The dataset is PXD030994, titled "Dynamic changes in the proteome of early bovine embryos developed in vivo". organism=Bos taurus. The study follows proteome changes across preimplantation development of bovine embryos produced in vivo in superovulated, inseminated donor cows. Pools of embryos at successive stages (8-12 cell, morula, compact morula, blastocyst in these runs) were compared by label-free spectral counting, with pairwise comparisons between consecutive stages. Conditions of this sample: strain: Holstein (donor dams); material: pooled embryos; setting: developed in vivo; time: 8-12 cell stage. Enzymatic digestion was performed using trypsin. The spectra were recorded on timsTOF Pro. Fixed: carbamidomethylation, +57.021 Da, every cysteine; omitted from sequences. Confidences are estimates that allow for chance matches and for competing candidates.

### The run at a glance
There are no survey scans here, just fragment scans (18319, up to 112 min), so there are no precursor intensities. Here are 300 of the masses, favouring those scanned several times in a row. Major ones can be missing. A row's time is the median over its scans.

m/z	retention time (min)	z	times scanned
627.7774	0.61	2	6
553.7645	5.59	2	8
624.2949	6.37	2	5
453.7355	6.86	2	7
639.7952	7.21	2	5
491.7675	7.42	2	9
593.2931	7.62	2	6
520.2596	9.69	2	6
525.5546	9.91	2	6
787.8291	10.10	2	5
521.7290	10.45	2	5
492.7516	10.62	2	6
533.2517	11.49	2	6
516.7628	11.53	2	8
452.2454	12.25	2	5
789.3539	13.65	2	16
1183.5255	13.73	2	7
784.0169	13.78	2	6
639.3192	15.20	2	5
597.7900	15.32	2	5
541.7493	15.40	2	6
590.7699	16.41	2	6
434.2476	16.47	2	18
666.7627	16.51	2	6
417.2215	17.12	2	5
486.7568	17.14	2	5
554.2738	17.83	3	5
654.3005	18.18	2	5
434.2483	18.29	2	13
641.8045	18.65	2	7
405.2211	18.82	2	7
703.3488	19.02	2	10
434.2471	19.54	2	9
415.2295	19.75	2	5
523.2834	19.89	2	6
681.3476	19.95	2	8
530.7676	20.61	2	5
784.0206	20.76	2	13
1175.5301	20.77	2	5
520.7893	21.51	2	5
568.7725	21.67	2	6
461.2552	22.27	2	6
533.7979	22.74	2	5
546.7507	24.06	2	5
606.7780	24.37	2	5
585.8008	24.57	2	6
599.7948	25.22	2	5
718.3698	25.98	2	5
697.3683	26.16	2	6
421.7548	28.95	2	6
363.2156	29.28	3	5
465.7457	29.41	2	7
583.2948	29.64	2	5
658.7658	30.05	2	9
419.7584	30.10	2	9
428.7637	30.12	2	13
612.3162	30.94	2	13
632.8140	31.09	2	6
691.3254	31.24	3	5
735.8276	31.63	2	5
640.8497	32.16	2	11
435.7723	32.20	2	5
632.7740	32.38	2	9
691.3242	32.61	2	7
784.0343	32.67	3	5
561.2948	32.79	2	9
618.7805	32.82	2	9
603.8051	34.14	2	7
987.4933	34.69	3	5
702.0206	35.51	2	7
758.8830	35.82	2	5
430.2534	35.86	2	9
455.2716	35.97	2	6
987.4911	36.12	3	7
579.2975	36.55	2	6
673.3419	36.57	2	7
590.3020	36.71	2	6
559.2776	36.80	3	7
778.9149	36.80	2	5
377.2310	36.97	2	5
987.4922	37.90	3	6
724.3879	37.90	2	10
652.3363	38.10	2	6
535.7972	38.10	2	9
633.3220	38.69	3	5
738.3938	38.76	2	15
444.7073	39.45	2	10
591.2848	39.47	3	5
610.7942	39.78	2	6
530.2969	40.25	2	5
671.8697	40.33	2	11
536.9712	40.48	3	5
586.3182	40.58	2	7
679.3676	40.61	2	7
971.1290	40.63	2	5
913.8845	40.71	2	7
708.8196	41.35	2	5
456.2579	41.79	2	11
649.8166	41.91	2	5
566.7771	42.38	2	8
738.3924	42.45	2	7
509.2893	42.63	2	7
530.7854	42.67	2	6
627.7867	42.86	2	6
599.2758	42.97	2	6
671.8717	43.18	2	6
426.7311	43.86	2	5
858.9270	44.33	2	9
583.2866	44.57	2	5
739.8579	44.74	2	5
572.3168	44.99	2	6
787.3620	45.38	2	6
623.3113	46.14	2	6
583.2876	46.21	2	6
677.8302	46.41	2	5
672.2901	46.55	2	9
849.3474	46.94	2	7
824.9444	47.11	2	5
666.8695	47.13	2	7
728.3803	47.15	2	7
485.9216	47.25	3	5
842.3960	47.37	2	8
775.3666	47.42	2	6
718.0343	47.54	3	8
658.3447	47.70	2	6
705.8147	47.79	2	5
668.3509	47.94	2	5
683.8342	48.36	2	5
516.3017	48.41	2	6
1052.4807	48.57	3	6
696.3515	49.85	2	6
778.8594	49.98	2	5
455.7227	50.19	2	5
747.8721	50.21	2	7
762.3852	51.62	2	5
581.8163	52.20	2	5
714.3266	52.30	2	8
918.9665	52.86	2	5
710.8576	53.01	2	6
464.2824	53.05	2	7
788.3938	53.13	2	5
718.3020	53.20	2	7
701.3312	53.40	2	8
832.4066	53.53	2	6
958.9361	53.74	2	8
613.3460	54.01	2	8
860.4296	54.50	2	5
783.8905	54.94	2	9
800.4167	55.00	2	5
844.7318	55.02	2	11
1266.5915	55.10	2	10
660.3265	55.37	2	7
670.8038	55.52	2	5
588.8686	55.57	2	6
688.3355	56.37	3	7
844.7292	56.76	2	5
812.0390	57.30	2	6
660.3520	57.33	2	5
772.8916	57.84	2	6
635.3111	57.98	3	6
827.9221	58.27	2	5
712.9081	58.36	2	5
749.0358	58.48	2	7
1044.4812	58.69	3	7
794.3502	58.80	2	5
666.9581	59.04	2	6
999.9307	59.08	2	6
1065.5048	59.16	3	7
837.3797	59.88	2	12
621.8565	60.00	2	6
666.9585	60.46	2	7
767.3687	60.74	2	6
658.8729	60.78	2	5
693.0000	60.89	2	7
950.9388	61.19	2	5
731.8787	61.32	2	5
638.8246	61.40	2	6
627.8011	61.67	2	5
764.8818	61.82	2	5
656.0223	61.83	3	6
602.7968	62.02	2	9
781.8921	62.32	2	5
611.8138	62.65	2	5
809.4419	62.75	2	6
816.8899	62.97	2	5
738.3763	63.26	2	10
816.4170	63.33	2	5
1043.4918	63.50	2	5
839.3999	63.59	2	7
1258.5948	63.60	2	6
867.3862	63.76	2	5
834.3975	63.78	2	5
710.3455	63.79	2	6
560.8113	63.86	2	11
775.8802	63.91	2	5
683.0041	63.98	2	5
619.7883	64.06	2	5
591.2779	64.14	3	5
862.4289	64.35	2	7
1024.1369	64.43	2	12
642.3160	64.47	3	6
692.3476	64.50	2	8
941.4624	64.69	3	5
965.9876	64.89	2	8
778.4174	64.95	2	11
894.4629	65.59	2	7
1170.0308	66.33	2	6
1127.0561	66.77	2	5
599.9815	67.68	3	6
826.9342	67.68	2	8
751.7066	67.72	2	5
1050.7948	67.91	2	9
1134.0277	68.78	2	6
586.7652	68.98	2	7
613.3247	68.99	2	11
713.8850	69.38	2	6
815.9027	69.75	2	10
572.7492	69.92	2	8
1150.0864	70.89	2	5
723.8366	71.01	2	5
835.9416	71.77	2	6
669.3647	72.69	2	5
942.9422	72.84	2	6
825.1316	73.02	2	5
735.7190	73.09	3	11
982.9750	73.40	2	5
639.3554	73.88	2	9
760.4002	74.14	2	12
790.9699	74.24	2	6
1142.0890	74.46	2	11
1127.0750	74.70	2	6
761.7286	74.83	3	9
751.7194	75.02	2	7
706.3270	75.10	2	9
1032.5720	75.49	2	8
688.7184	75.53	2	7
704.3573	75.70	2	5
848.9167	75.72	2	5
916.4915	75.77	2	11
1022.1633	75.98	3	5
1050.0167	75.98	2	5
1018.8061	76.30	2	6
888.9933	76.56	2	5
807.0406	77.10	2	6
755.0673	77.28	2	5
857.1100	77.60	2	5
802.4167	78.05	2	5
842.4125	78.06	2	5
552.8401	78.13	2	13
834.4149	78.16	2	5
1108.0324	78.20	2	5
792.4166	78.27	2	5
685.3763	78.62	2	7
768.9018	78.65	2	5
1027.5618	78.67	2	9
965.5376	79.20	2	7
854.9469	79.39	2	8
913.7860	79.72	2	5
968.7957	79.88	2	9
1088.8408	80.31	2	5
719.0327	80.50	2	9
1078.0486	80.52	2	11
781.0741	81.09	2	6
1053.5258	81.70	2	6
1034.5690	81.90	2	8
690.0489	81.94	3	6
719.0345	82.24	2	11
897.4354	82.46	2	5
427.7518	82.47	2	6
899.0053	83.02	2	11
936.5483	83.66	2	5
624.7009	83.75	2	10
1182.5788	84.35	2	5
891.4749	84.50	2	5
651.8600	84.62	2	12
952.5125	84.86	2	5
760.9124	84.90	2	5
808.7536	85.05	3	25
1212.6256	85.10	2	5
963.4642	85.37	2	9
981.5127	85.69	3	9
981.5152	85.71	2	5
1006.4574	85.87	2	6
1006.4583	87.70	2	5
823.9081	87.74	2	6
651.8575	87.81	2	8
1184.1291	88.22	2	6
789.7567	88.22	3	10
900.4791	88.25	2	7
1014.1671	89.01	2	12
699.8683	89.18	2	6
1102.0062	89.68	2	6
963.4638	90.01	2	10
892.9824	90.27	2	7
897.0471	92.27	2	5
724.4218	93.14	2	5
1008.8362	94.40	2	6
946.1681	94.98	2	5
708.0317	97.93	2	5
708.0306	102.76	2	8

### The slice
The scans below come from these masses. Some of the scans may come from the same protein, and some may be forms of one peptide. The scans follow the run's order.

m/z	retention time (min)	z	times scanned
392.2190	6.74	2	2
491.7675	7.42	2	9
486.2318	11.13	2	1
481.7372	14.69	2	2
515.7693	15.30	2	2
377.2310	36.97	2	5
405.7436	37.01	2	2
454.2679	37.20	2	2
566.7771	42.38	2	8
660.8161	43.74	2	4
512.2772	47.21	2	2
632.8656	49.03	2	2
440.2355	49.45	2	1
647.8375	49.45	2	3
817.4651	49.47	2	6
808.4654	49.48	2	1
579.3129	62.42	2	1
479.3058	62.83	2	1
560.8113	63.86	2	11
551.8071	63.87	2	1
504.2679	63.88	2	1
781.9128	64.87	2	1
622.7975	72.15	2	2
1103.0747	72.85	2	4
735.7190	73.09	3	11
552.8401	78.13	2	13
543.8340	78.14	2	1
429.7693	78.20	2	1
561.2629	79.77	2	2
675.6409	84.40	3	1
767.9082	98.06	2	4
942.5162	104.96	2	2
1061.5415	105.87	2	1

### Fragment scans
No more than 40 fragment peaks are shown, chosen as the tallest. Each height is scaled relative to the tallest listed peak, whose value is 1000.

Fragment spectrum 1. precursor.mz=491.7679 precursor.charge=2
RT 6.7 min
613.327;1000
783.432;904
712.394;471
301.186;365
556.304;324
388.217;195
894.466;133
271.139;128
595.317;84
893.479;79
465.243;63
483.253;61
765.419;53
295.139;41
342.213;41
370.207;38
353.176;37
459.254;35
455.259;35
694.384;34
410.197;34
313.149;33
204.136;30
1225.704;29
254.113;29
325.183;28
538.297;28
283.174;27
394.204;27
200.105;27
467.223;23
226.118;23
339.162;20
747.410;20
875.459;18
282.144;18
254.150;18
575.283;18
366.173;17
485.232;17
Assignments: y2 = 204.136, y3 = 301.186, y4 = 388.217, y5 = 459.254, y6 = 556.304, y7 = 613.327, y8 = 712.394, y9 = 783.432, b3 = 271.139, b4 = 370.207, b7 = 595.317, y3-H2O = 283.174, y6-H2O = 538.297, y8-H2O = 694.384, y9-H2O = 765.419, y10-H2O = 893.479, y10-NH3 = 894.466, b3-NH3 = 254.113, b4-NH3 = 353.176, b5-NH3 = 410.197, a4 = 342.213, parent-NH3(2+) = 483.253, int. GPA = 226.118, int. VGP = 254.150, int. GPAS = 313.149, int. AVGP = 325.183
Call: AQAVGPASPGK (high, 99%)
From: Oviduct-specific glycoprotein (OVGP1, Q28042)

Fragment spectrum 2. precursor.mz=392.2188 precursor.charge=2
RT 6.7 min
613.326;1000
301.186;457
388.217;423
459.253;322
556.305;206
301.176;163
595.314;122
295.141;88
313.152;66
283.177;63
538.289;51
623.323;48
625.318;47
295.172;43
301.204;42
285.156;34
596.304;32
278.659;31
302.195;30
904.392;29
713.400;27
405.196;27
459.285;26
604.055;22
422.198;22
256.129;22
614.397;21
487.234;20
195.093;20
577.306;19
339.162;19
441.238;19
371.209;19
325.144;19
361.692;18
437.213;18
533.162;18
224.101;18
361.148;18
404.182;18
Against scan 1, the neutral mass is about 199.10 Da lighter. The peaks in common include that scan's y3, y4, y5, y6 and y7.
Assignments: y3 = 301.186, y4 = 388.217, y5 = 459.253, y6 = 556.305, y6(2+) = 278.659, y7 = 613.326, y3-H2O = 283.177, y5-H2O = 441.238, y6-H2O = 538.289, y7-H2O = 595.314, y7-NH3 = 596.304, int. PAS = 256.129, int. GPAS = 313.152
Call: AVGPASPGK (high, 99%)
From: Oviduct-specific glycoprotein (OVGP1, Q28042)

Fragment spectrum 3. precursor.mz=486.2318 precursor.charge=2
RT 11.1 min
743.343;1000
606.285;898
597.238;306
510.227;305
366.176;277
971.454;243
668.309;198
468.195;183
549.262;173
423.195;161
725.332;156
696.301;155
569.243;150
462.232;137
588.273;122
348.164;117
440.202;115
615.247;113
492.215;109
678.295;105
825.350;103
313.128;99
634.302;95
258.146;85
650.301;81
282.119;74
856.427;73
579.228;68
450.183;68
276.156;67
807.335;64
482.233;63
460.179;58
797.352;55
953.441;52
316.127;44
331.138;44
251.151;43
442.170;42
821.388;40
Assignments: y2 = 276.156, y3 = 462.232, y4 = 549.262, y5 = 606.285, y6 = 743.343, y7 = 856.427, b3 = 366.176, b4 = 423.195, b5 = 510.227, b6 = 696.301, b7 = 825.350, y2-H2O = 258.146, y5-H2O = 588.273, y6-H2O = 725.332, b3-H2O = 348.164, b5-H2O = 492.215, b6-H2O = 678.295, b7-H2O = 807.335, a5 = 482.233, a6 = 668.309, a7 = 797.352, parent = 971.454, int. LH = 251.151, int. HGS = 282.119, int. GSW-H2O = 313.128, int. WE = 316.127, int. GSW = 331.138, int. GSWE = 460.179, int. HGSW = 468.195
Call: DLHGSWEK (high, 99%)
From: Oviduct-specific glycoprotein (OVGP1, Q28042)

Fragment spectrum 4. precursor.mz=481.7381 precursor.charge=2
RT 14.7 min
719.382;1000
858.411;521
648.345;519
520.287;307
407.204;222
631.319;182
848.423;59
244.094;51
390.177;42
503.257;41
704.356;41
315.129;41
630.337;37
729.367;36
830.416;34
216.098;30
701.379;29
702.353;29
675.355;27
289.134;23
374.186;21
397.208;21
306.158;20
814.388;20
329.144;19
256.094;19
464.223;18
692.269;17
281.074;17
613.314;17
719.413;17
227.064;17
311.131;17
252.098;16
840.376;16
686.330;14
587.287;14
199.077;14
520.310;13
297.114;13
Assignments: y2 = 306.158, y3 = 407.204, y4 = 520.287, y5 = 648.345, y6 = 719.382, y7 = 848.423, b2 = 244.094, b3 = 315.129, y2-NH3 = 289.134, y3-NH3 = 390.177, y4-NH3 = 503.257, y5-H2O = 630.337, y5-NH3 = 631.319, y6-NH3 = 702.353, y7-H2O = 830.416, b2-NH3 = 227.064, b3-H2O = 297.114, a2 = 216.098, int. EAQ-H2O = 311.131, int. EAQ = 329.144
Call: NEAQLTMR (high, 99%)
From: Oviduct-specific glycoprotein (OVGP1, Q28042)

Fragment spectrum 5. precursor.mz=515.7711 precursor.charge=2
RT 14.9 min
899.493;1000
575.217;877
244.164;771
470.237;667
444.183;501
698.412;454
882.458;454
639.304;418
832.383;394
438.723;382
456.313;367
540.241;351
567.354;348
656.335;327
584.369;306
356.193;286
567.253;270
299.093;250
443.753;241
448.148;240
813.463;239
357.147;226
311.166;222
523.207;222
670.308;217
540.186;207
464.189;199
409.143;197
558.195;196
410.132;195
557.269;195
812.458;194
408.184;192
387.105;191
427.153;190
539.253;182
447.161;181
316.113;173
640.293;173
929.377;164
Assignments: y2 = 244.164, y4 = 456.313, y5 = 584.369, y6 = 698.412, y7 = 812.458, y8 = 899.493, b4 = 447.161, b5 = 575.217, y8-NH3 = 882.458, b5-NH3 = 558.195, int. NNQ = 357.147
Call: MSNNQIVPK (high, 99%)
From: Oviduct-specific glycoprotein (OVGP1, Q28042)

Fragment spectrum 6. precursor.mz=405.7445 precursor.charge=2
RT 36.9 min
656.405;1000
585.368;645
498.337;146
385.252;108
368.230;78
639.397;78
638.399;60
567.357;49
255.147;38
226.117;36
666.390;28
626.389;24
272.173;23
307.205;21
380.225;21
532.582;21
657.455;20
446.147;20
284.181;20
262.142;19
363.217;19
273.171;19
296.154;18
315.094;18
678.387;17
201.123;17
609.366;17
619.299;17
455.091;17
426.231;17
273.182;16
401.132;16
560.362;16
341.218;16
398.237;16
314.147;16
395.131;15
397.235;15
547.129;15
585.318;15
Assignments: y2 = 272.173, y3 = 385.252, y4 = 498.337, y5 = 585.368, y6 = 656.405, b3 = 226.117, b5 = 426.231, y2-NH3 = 255.147, y3-NH3 = 368.230, y5-H2O = 567.357, y5-H2O(2+) = 284.181, y6-H2O = 638.399, a5 = 398.237, parent-NH3(2+) = 397.235, int. SI = 201.123
Call: GPASILPR (high, 99%)
From: Oviduct-specific glycoprotein (OVGP1, Q28042)

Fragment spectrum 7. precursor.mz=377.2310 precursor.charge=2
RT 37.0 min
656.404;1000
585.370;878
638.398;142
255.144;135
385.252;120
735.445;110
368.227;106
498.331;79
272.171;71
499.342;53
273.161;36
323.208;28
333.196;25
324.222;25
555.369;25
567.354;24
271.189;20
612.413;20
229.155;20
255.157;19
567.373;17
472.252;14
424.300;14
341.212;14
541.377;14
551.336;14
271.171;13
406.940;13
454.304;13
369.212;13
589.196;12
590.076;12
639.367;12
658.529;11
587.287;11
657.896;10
Compared with scan 6, this peptide measures about 57.03 Da lighter. The peaks in common include scan 6's y2, y3, y4, y5 and y6. Shifted by that mass: scan 6's b5 to 369.212 (b4 here).
Assignments: y2 = 272.171, y3 = 385.252, y4 = 498.331, y5 = 585.370, y6 = 656.404, b4 = 369.212, y2-NH3 = 255.144, y5-H2O = 567.354, y6-H2O = 638.398, parent-H2O(2+) = 368.227
Call: PASILPR (high, 99%)
From: Oviduct-specific glycoprotein (OVGP1, Q28042)

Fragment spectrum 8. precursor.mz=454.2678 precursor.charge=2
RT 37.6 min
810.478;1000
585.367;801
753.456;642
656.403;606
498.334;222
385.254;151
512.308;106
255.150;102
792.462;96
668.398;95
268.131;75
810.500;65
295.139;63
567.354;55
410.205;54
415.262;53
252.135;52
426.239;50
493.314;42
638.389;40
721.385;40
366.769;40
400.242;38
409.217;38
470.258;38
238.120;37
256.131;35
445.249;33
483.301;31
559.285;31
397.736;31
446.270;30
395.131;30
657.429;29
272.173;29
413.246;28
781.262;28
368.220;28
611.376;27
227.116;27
Relative to scan 6, this peptide measures about 97.05 Da heavier. Shared peaks include that scan's y2, y3, y4, y5 and y6.
Assignments: y2 = 272.173, y3 = 385.254, y4 = 498.334, y5 = 585.367, y6 = 656.403, y7 = 753.456, y8 = 810.478, b3 = 252.135, b5 = 410.205, y3-NH3 = 368.220, y5-H2O = 567.354, y6-H2O = 638.389, y8-H2O = 792.462
Call: PGPASILPR (high, 99%)
From: Oviduct-specific glycoprotein (OVGP1, Q28042)

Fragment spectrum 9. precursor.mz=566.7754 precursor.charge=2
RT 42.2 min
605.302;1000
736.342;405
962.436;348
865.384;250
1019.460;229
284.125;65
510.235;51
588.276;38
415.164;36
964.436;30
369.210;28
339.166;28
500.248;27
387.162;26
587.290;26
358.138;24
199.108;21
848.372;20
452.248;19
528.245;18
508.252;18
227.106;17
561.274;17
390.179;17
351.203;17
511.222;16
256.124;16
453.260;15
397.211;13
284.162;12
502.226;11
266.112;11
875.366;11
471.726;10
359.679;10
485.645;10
Assignments: y4 = 508.252, y5 = 605.302, y6 = 736.342, y7 = 865.384, y8 = 962.436, y9 = 1019.460, y9(2+) = 510.235, b5 = 528.245, y3-NH3 = 390.179, y5-H2O = 587.290, y5-NH3 = 588.276, a5 = 500.248, int. PT = 199.108, int. PEM = 358.138, int. GPEM = 415.164
Call: IGPEMPTMTR (high, 99%)
From: Oviduct-specific glycoprotein (OVGP1, Q28042)

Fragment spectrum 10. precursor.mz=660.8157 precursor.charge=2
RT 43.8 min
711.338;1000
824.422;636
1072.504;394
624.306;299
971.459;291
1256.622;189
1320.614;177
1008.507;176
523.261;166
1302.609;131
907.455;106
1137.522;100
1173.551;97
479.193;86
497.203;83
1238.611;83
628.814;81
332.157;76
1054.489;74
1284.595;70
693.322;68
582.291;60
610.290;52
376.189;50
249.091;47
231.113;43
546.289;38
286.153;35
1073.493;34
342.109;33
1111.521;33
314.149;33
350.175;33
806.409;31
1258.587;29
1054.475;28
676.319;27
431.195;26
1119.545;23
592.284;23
Assignments: y3 = 376.189, y4 = 523.261, y5 = 624.306, y6 = 711.338, y7 = 824.422, y8 = 971.459, y9 = 1072.504, y10 = 1173.551, b4 = 497.203, b5 = 610.290, y6-H2O = 693.322, y7-H2O = 806.409, y8-CH4SO = 907.455, y9-CH4SO = 1008.507, y9-H2O = 1054.489, b2-H2O = 231.113, b3-H2O = 332.157, b4-H2O = 479.193, b5-CH4SO = 546.289, b5-H2O = 592.284, a5 = 582.291, parent-CH4SO(2+) = 628.814, parent = 1320.614, int. TM(+15.99) = 249.091
Call: FTTM(+15.99)LSTFSNR (high, 99%)
From: Oviduct-specific glycoprotein (OVGP1, Q28042)

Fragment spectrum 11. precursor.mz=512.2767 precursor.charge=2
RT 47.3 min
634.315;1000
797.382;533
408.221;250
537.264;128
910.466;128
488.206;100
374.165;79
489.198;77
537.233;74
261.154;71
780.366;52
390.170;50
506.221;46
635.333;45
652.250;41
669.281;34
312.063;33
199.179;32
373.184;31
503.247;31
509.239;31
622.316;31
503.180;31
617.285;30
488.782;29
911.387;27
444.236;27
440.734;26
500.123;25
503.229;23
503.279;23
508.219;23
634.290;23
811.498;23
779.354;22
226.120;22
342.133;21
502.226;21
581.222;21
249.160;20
Assignments: y2 = 261.154, y3 = 408.221, y4 = 537.264, y5 = 634.315, y6 = 797.382, y7 = 910.466, y5-NH3 = 617.285, a2 = 199.179, parent-H2O(2+) = 503.279, int. LYPE = 503.247, int. YPEF = 537.233
Call: ILYPEFNK (high, 99%)
From: Oviduct-specific glycoprotein (OVGP1, Q28042)

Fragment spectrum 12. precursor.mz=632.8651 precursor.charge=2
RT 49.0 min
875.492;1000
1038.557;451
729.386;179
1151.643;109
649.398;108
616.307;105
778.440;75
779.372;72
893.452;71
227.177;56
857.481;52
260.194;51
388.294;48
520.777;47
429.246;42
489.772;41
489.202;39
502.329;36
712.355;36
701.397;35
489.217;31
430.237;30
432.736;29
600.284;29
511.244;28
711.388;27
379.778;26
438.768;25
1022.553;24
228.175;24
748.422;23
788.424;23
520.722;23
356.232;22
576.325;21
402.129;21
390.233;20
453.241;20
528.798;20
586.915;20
Compared with scan 11, this peptide measures about 241.18 Da heavier. Shifted by that mass: that scan's y2 to 502.329 (y4 here), y3 to 649.398 (y5 here), y4 to 778.440 (y6 here), y5 to 875.492 (y7 here), y6 to 1038.557 (y8 here).
Assignments: y2 = 260.194, y3 = 388.294, y4 = 502.329, y5 = 649.398, y6 = 778.440, y7 = 875.492, y8 = 1038.557, y9 = 1151.643, y9(2+) = 576.325, b2 = 227.177, b3 = 390.233, y7-H2O = 857.481, y7-H2O(2+) = 429.246, int. PEFNK = 616.307, int. PEFNKL = 729.386
Call: ILYPEFNKLK (high, 99%)
From: Oviduct-specific glycoprotein (OVGP1, Q28042)

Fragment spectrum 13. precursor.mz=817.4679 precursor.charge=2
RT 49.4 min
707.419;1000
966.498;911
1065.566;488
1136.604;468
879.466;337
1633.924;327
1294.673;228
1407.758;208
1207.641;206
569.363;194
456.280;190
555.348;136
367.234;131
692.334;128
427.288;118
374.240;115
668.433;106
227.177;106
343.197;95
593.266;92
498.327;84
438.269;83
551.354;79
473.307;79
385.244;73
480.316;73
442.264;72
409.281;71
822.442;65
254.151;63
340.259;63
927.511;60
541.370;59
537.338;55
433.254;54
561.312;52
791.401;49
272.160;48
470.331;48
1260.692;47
Assignments: y3 = 374.240, y4 = 473.307, y6 = 707.419, y7 = 822.442, y8 = 879.466, y9 = 966.498, y10 = 1065.566, y11 = 1136.604, y12 = 1207.641, y13 = 1294.673, y14 = 1407.758, b2 = 227.177, b3 = 340.259, b4 = 427.288, b5 = 498.327, b6 = 569.363, b7 = 668.433, b10 = 927.511, b13 = 1260.692, y4-NH3 = 456.280, b4-H2O = 409.281, b5-H2O = 480.316, b6-H2O = 551.354, a5 = 470.331, a6 = 541.370, parent = 1633.924, int. LSA-H2O = 254.151, int. LSA = 272.160, int. LSAA = 343.197, int. LLSA = 385.244, int. PHVV = 433.254, int. PHVVQ = 561.312
Call: LLLSAAVSGDPHVVQK (high, 99%)
From: Oviduct-specific glycoprotein (OVGP1, Q28042)

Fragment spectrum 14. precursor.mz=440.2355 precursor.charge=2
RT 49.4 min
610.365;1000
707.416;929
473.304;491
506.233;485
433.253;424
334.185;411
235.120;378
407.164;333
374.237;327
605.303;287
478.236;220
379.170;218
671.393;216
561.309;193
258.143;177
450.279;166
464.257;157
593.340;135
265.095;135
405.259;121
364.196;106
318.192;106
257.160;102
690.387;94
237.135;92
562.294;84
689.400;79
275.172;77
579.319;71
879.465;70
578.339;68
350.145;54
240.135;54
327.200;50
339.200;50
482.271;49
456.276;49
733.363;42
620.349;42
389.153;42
Compared with scan 13, the neutral mass is about 754.46 Da lighter. Shared peaks include scan 13's y3, y4 and y6. Moved by the same mass: scan 13's b13 to 506.233 (b5 here).
Assignments: y2 = 275.172, y3 = 374.237, y4 = 473.304, y5 = 610.365, y6 = 707.416, b4 = 407.164, b5 = 506.233, b6 = 605.303, b7 = 733.363, y2-H2O = 257.160, y2-NH3 = 258.143, y4-NH3 = 456.276, y5-NH3 = 593.340, y6-NH3 = 690.387, b4-H2O = 389.153, a4 = 379.170, a5 = 478.236, parent = 879.465, int. PH = 235.120, int. HV = 237.135, int. VVQ = 327.200, int. PHV = 334.185, int. DPH = 350.145, int. PHVV = 433.253, int. HVVQ = 464.257, int. PHVVQ = 561.309
Call: GDPHVVQK (high, 99%)
From: Oviduct-specific glycoprotein (OVGP1, Q28042)

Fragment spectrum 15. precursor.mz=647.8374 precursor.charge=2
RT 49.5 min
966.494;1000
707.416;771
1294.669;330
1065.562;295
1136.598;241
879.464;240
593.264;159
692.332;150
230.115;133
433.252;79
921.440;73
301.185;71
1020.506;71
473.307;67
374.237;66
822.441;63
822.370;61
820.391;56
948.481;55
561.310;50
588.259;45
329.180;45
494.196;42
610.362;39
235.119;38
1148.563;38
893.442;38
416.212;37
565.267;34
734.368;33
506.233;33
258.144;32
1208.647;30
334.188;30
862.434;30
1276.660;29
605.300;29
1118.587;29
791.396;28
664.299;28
Relative to scan 13, the neutral mass is about 339.26 Da lighter. Shared peaks include that scan's y3, y4, y6, y7, y8, y9, y10 and y11. Moved by the same mass: scan 13's b7 to 329.180 (b4 here), b10 to 588.259 (b7 here), b13 to 921.440 (b10 here).
Assignments: y3 = 374.237, y4 = 473.307, y5 = 610.362, y6 = 707.416, y7 = 822.441, y8 = 879.464, y9 = 966.494, y10 = 1065.562, y11 = 1136.598, b3 = 230.115, b4 = 329.180, b5 = 416.212, b7 = 588.259, b9 = 822.370, b10 = 921.440, b11 = 1020.506, b12 = 1148.563, y2-NH3 = 258.144, y8-NH3 = 862.434, y9-H2O = 948.481, y11-H2O = 1118.587, a4 = 301.185, a10 = 893.442, parent = 1294.669, int. PH = 235.119, int. PHV = 334.188, int. PHVV = 433.252, int. PHVVQ = 561.310
Call: SAAVSGDPHVVQK (high, 99%)
From: Oviduct-specific glycoprotein (OVGP1, Q28042)

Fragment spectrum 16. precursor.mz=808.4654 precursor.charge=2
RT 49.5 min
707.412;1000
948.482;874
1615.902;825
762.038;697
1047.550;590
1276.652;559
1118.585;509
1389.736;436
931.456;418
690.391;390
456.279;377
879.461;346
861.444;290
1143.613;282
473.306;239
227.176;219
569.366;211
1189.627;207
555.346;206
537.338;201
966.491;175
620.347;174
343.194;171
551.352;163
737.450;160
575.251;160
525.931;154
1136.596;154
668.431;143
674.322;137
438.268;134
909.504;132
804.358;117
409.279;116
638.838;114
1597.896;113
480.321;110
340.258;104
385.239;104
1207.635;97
Assignments: y4 = 473.306, y6 = 707.412, y8 = 861.444, y9 = 948.482, y10 = 1047.550, y11 = 1118.585, y12 = 1189.627, y13 = 1276.652, y13(2+) = 638.838, y14 = 1389.736, b2 = 227.176, b3 = 340.258, b6 = 569.366, b7 = 668.431, b10 = 909.504, b12 = 1143.613, y4-NH3 = 456.279, y6-NH3 = 690.391, y9-NH3 = 931.456, b4-H2O = 409.279, b5-H2O = 480.321, b6-H2O = 551.352, b8-H2O = 737.450, parent = 1615.902, int. LSAA = 343.194
Call: LLLSAAVSGD(-18.01)PHVVQK (low, 45%); alternatively LLLSAAVS(-18.01)GDPHVVQK (low, 40%)
From: Oviduct-specific glycoprotein (OVGP1, Q28042)

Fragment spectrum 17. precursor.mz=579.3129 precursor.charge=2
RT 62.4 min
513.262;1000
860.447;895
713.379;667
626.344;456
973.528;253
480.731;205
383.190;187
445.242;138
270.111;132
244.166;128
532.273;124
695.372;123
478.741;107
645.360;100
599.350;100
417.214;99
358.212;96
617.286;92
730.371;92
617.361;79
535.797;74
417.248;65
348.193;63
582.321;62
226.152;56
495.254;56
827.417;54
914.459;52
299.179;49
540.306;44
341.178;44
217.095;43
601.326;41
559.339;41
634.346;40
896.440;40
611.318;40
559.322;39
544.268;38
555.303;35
Assignments: y2 = 244.166, y5 = 513.262, y6 = 626.344, y7 = 713.379, y8 = 860.447, y9 = 973.528, y10(2+) = 535.797, b4 = 445.242, b5 = 532.273, b6 = 645.360, b9 = 914.459, y2-H2O = 226.152, y3-H2O = 341.178, y5-H2O = 495.254, y7-H2O = 695.372, y7-H2O(2+) = 348.193, b9-H2O = 896.440, a4 = 417.248, a6 = 617.361, int. PLF = 358.212, int. LPGD = 383.190
Call: SPLFSLPGDPK (high, 99%)
From: Oviduct-specific glycoprotein (OVGP1, Q28042)

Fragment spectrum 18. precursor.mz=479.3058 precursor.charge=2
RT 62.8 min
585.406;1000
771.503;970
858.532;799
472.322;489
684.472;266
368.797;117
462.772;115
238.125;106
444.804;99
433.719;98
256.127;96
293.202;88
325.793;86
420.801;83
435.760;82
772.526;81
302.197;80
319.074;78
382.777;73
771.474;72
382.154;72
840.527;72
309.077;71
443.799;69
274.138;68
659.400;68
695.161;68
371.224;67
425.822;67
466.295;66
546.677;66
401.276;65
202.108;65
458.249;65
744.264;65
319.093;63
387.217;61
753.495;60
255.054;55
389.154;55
Assignments: y4 = 472.322, y5 = 585.406, y5(2+) = 293.202, y6 = 684.472, y7 = 771.503, y8 = 858.532, b3 = 274.138, y7-H2O = 753.495, y8-H2O = 840.527, b3-H2O = 256.127, int. SVIA = 371.224
Call: VSSVIALLR (high, 99%)
From: Oviduct-specific glycoprotein (OVGP1, Q28042)

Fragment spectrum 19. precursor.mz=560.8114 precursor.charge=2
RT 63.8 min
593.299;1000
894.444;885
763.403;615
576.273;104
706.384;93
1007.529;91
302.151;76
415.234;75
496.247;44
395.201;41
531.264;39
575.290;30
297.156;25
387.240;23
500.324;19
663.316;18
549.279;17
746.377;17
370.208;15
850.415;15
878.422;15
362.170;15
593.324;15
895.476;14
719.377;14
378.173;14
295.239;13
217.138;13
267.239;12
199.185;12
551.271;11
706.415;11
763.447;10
Assignments: y3 = 395.201, y4 = 496.247, y5 = 593.299, y5(2+) = 297.156, y6 = 706.384, y7 = 763.403, y8 = 894.444, y9 = 1007.529, b4 = 415.234, y3-NH3 = 378.173, y5-H2O = 575.290, y5-NH3 = 576.273, y7-NH3 = 746.377, a4 = 387.240, int. LMG = 302.151, int. PTY = 362.170
Call: LLMGLPTYGR (high, 99%)
From: Oviduct-specific glycoprotein (OVGP1, Q28042)

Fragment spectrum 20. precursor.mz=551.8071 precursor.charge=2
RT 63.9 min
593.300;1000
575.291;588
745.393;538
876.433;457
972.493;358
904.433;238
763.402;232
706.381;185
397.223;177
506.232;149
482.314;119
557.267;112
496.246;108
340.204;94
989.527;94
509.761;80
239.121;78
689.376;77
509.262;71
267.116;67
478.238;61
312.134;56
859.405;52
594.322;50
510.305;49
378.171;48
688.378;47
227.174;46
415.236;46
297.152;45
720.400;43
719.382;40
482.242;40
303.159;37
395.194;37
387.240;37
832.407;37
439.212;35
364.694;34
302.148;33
Assignments: no ion series assigned
Call: unidentified

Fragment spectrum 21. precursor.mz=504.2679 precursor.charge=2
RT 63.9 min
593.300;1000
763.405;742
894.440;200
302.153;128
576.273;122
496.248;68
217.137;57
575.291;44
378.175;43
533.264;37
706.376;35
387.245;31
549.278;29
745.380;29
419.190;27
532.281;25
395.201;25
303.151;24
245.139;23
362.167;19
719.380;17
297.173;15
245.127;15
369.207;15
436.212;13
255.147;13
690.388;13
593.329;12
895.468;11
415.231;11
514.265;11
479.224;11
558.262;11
Compared with scan 19, the neutral mass is about 113.09 Da lighter. Recurring here: that scan's y3, y4, y5, y6, y7 and y8. Moved by the same mass: scan 19's b4 to 302.153 (b3 here).
Assignments: y3 = 395.201, y4 = 496.248, y5 = 593.300, y6 = 706.376, y7 = 763.405, y8 = 894.440, b2 = 245.127, b3 = 302.153, b4 = 415.231, y3-NH3 = 378.175, y4-NH3 = 479.224, y5-H2O = 575.291, y5-NH3 = 576.273, y7-H2O = 745.380, a2 = 217.137, int. PTY = 362.167, int. PTYG = 419.190
Call: LMGLPTYGR (high, 99%)
From: Oviduct-specific glycoprotein (OVGP1, Q28042)

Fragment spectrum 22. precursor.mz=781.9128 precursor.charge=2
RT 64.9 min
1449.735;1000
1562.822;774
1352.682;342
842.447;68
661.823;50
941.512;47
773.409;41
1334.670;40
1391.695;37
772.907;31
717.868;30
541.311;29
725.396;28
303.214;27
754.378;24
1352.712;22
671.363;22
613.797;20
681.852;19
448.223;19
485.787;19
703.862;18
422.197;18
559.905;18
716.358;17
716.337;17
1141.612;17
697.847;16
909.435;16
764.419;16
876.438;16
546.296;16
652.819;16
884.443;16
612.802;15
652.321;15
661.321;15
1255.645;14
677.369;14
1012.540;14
Assignments: y2 = 303.214, y4 = 541.311, y7 = 842.447, y8 = 941.512, y9 = 1012.540, y10 = 1141.612, y12 = 1255.645, y13 = 1352.682, y14 = 1449.735, y6-NH3 = 754.378, y13-H2O = 1334.670, y14-H2O(2+) = 716.358, parent-H2O(2+) = 772.907, parent-NH3(2+) = 773.409, parent = 1562.822
Call: LPPGGEAVATETHRK (high, 99%)
From: Oviduct-specific glycoprotein (OVGP1, Q28042)

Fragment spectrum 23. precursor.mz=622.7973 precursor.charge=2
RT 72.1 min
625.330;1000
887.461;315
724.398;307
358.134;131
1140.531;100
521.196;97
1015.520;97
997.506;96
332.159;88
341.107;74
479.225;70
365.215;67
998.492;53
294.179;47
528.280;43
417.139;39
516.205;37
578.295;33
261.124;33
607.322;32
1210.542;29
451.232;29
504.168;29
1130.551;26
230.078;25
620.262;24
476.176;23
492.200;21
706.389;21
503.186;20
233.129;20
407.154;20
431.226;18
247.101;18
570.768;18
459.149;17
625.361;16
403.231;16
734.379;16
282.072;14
Assignments: y2 = 294.179, y3 = 365.215, y4 = 528.280, y5 = 625.330, y6 = 724.398, y7 = 887.461, y8 = 1015.520, y9 = 1130.551, b2 = 230.078, b3 = 358.134, b4 = 521.196, b5 = 620.262, y8-NH3 = 998.492, b3-NH3 = 341.107, b4-H2O = 503.186, b4-NH3 = 504.168, int. PY-CO = 233.129, int. PY = 261.124, int. PYA = 332.159, int. DQY = 407.154, int. VPYA = 431.226, int. PYAF = 479.225
Call: NDQYVPYAFK (high, 99%)
From: Oviduct-specific glycoprotein (OVGP1, Q28042)

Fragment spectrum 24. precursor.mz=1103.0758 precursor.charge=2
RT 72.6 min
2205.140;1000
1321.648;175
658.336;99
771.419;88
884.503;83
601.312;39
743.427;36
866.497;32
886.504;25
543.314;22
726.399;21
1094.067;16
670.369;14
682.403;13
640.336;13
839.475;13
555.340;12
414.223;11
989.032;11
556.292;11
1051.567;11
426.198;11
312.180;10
Assignments: y2 = 312.180, y13 = 1321.648, y20(2+) = 989.032, b6 = 601.312, b7 = 658.336, b8 = 771.419, b9 = 884.503, b7-H2O = 640.336, b9-H2O = 866.497, a8 = 743.427, parent-H2O(2+) = 1094.067, parent = 2205.140
Call: DLTTGLGILPPGGEAVATETHR (fairly high, 90%)
From: Oviduct-specific glycoprotein (OVGP1, Q28042)

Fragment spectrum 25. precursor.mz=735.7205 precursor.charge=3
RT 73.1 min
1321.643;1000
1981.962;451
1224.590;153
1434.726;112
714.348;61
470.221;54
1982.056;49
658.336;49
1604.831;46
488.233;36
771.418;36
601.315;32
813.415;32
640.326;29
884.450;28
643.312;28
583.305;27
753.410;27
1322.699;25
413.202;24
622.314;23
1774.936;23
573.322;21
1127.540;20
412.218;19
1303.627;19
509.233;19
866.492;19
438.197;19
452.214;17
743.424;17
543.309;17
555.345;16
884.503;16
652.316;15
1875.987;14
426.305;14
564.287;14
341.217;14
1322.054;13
The same neutral mass as scan 24, in a different charge state and at about the same time. Shared peaks include scan 24's b6, b7, b8, b9 and y13.
Assignments: y5 = 643.312, y6 = 714.348, y7 = 813.415, y8 = 884.450, y11 = 1127.540, y12 = 1224.590, y13 = 1321.643, y14 = 1434.726, y16 = 1604.831, y18 = 1774.936, y19 = 1875.987, b5 = 488.233, b6 = 601.315, b7 = 658.336, b8 = 771.418, b9 = 884.503, y13-H2O = 1303.627, y13-H2O(2+) = 652.316, b4-H2O = 413.202, b5-H2O = 470.221, b6-H2O = 583.305, b7-H2O = 640.326, b8-H2O = 753.410, b9-H2O = 866.492, a6 = 573.322, a8 = 743.424, int. GLGI = 341.217, int. PPGGE = 438.197, int. PPGGEA = 509.233
Call: DLTTGLGILPPGGEAVATETHR (high, 99%)
From: Oviduct-specific glycoprotein (OVGP1, Q28042)

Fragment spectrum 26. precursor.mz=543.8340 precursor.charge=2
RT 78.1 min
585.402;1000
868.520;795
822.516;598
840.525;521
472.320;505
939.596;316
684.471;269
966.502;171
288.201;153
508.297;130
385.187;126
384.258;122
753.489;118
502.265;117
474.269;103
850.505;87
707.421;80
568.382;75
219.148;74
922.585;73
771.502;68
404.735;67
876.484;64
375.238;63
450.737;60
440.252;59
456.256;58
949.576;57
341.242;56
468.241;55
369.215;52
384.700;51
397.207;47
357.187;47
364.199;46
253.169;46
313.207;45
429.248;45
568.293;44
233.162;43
Against scan 18, this peptide measures about 129.06 Da heavier. The peaks in common include scan 18's y4, y5, y6 and y7.
Assignments: y2 = 288.201, y4 = 472.320, y5 = 585.402, y6 = 684.471, y7 = 771.502, y8 = 840.525, y9 = 939.596, b5 = 502.265, y3-NH3 = 384.258, y5-NH3 = 568.382, y7-H2O = 753.489, y8-H2O = 822.516, b4-H2O = 385.187, a2 = 219.148, a5 = 474.269
Call: FVS(-18.01)SVIALLR (medium, 65%); alternatively FVSS(-18.01)VIALLR (very low, 25%)
From: Oviduct-specific glycoprotein (OVGP1, Q28042)

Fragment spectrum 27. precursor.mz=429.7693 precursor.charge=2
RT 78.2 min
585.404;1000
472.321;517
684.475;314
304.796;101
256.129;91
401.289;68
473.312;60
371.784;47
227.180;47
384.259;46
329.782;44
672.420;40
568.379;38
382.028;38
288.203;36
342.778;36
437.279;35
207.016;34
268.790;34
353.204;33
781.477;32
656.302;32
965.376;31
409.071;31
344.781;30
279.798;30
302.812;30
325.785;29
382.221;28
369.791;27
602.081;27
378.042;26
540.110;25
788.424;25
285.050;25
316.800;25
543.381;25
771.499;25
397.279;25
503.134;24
Relative to scan 18, this peptide measures about 99.07 Da lighter. The peaks in common include that scan's y4, y5, y6 and y7.
Assignments: y2 = 288.203, y3 = 401.289, y4 = 472.321, y5 = 585.404, y6 = 684.475, y7 = 771.499, y3-NH3 = 384.259, y5-NH3 = 568.379, b3-H2O = 256.129, int. VIAL = 397.279
Call: SSVIALLR (high, 99%)
From: Oviduct-specific glycoprotein (OVGP1, Q28042)

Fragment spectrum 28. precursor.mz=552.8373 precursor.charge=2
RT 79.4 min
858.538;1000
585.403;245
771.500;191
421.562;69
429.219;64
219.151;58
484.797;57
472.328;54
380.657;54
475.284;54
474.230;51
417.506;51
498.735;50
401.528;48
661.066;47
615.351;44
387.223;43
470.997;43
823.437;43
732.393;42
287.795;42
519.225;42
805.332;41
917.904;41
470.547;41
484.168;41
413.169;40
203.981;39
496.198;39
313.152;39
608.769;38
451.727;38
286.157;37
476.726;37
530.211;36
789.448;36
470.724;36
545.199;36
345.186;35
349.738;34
Compared with scan 18, this peptide measures about 147.06 Da heavier. Recurring here: that scan's y4, y5, y7 and y8.
Assignments: y4 = 472.328, y5 = 585.403, y7 = 771.500, y8 = 858.538, b6-H2O = 615.351, a2 = 219.151, int. SSVI = 387.223
Call: FVSSVIALLR (fairly high, 90%)
From: Oviduct-specific glycoprotein (OVGP1, Q28042)

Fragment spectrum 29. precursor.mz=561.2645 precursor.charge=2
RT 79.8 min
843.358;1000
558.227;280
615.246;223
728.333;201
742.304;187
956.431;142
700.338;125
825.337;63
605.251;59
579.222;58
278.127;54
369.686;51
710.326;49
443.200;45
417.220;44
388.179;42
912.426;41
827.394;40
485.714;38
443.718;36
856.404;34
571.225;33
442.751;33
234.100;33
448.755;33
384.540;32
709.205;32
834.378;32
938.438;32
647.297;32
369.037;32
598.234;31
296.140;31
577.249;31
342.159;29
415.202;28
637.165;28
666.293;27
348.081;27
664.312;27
Assignments: b4 = 443.200, b5 = 558.227, b6 = 615.246, b7 = 728.333, b8 = 843.358, b9 = 956.431, b3-H2O = 278.127, b7-H2O = 710.326, b8-H2O = 825.337, b9-H2O = 938.438, a7 = 700.338
Call: THGFDGLDLF (high, 99%)
From: Oviduct-specific glycoprotein (OVGP1, Q28042)

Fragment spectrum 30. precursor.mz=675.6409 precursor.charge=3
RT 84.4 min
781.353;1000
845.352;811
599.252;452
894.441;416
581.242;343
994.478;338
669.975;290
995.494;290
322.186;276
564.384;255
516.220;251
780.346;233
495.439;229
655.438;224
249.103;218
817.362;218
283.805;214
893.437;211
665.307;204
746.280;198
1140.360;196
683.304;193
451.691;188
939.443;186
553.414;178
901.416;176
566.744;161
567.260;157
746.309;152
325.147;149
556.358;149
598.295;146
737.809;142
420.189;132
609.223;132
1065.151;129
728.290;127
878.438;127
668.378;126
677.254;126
Assignments: y2 = 322.186, y6 = 780.346, y7 = 893.437, y8 = 994.478, b6 = 599.252, b7 = 746.280, b8 = 845.352, b9(2+) = 516.220, b10(2+) = 566.744, y3-NH3 = 420.189, y16-H2O(2+) = 939.443, b6-H2O = 581.242, b8-CH4SO = 781.353, a8 = 817.362
Call: EHFGGAM(+15.99)VWTLDLDDFR (fairly high, 90%)
From: Oviduct-specific glycoprotein (OVGP1, Q28042)

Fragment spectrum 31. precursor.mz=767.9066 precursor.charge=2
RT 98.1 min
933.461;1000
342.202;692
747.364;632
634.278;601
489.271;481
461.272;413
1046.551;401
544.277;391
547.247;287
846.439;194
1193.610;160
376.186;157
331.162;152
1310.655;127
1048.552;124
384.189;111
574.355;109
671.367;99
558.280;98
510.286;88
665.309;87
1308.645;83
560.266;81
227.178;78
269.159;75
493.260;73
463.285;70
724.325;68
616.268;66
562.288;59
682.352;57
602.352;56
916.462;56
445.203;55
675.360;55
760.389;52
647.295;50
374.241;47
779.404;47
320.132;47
Assignments: y2 = 269.159, y3 = 384.189, y4 = 547.247, y5 = 634.278, y6 = 747.364, y7 = 846.439, y8 = 933.461, y9 = 1046.551, y10 = 1193.610, y11 = 1308.645, b2 = 227.178, b3 = 342.202, b4 = 489.271, b5 = 602.352, y5-H2O = 616.268, b6-H2O = 671.367, a4 = 461.272, a5 = 574.355, int. LDF = 376.186
Call: LLDFISVLSYDLH (high, 99%)
From: Oviduct-specific glycoprotein (OVGP1, Q28042)

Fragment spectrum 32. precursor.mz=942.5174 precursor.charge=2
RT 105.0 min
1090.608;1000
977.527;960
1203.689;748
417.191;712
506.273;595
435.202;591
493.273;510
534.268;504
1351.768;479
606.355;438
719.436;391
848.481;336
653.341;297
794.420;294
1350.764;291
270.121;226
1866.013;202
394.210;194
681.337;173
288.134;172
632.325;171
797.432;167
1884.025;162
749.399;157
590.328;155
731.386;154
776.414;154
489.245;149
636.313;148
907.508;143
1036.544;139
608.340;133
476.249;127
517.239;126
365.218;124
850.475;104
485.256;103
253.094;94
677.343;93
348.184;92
Assignments: y3 = 365.218, y4 = 493.273, y5 = 606.355, y6 = 719.436, y7 = 848.481, y8 = 977.527, y9 = 1090.608, y10 = 1203.689, y11 = 1350.764, b2 = 288.134, b3 = 435.202, b4 = 534.268, b5 = 681.337, b6 = 794.420, b7 = 907.508, b8 = 1036.544, y3-NH3 = 348.184, y4-NH3 = 476.249, b2-H2O = 270.121, b3-H2O = 417.191, b6-H2O = 776.414, a4 = 506.273, a5 = 653.341, parent = 1884.025, int. FVF = 394.210, int. LLEE = 485.256, y11+i = 1351.768
Call: WTFVFLLEELLQAFK (high, 99%)
From: Oviduct-specific glycoprotein (OVGP1, Q28042)

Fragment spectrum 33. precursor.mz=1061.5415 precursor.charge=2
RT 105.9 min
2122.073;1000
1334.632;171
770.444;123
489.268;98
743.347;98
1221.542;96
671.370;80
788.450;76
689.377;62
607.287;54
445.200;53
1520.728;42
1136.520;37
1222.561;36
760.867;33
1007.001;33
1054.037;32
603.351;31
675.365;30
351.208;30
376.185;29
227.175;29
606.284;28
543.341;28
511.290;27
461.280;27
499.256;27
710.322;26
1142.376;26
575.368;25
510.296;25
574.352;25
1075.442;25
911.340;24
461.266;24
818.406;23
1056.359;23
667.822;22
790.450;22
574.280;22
Compared with scan 31, this peptide measures about 587.27 Da heavier. Shared peaks include that scan's b2 and b4. Shifted by that mass: scan 31's y5 to 1221.542 (y10 here), y6 to 1334.632 (y11 here), y8 to 1520.728 (y13 here).
Assignments: y5 = 606.284, y6 = 743.347, y10 = 1221.542, y11 = 1334.632, y11(2+) = 667.822, y13 = 1520.728, y13(2+) = 760.867, b2 = 227.175, b4 = 489.268, b6 = 689.377, b7 = 788.450, y3-NH3 = 445.200, b6-H2O = 671.370, b7-H2O = 770.444, parent = 2122.073, int. LDF = 376.185
Call: LLDFISVLSYDLHGSWEK (fairly high, 90%)
From: Oviduct-specific glycoprotein (OVGP1, Q28042)

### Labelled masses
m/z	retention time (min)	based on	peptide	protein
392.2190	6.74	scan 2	AVGPASPGK	OVGP1
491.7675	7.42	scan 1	AQAVGPASPGK	OVGP1
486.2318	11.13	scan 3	DLHGSWEK	OVGP1
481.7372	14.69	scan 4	NEAQLTMR	OVGP1
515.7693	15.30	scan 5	MSNNQIVPK	OVGP1
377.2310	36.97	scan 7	PASILPR	OVGP1
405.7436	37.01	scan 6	GPASILPR	OVGP1
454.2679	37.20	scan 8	PGPASILPR	OVGP1
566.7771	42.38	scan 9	IGPEMPTMTR	OVGP1
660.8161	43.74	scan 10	FTTM(+15.99)LSTFSNR	OVGP1
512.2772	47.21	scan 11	ILYPEFNK	OVGP1
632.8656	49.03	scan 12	ILYPEFNKLK	OVGP1
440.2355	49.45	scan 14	GDPHVVQK	OVGP1
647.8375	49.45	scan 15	SAAVSGDPHVVQK	OVGP1
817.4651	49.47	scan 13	LLLSAAVSGDPHVVQK	OVGP1
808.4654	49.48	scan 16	LLLSAAVSGD(-18.01)PHVVQK (site uncertain)	OVGP1
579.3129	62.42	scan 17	SPLFSLPGDPK	OVGP1
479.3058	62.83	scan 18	VSSVIALLR	OVGP1
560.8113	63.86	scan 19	LLMGLPTYGR	OVGP1
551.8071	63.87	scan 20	unassigned	-
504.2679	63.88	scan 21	LMGLPTYGR	OVGP1
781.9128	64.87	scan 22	LPPGGEAVATETHRK	OVGP1
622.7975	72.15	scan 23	NDQYVPYAFK	OVGP1
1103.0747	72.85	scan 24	DLTTGLGILPPGGEAVATETHR	OVGP1
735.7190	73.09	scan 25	DLTTGLGILPPGGEAVATETHR	OVGP1
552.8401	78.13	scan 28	FVSSVIALLR	OVGP1
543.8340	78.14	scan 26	FVS(-18.01)SVIALLR (site uncertain)	OVGP1
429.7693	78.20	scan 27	SSVIALLR	OVGP1
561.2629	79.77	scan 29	THGFDGLDLF	OVGP1
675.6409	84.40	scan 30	EHFGGAM(+15.99)VWTLDLDDFR	OVGP1
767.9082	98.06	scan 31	LLDFISVLSYDLH	OVGP1
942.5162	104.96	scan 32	WTFVFLLEELLQAFK	OVGP1
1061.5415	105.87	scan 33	LLDFISVLSYDLHGSWEK	OVGP1

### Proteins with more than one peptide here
- Scans 1, 2, 3, 4, 5, 6, 7, 8, 9, 10, 11, 12, 13, 14, 15, 16, 17, 18, 19, 21, 22, 23, 24, 25, 26, 27, 28, 29, 30, 31, 32 and 33: 29 peptides of Oviduct-specific glycoprotein (OVGP1, Q28042). These scans cover residues 33-41, 58-66, 73-82, 104-114, 117-136, 151-173, 176-191, 201-218, 224-234, 253-262, 276-286, 312-321, 344-360 and 403-435 of its 537 residues.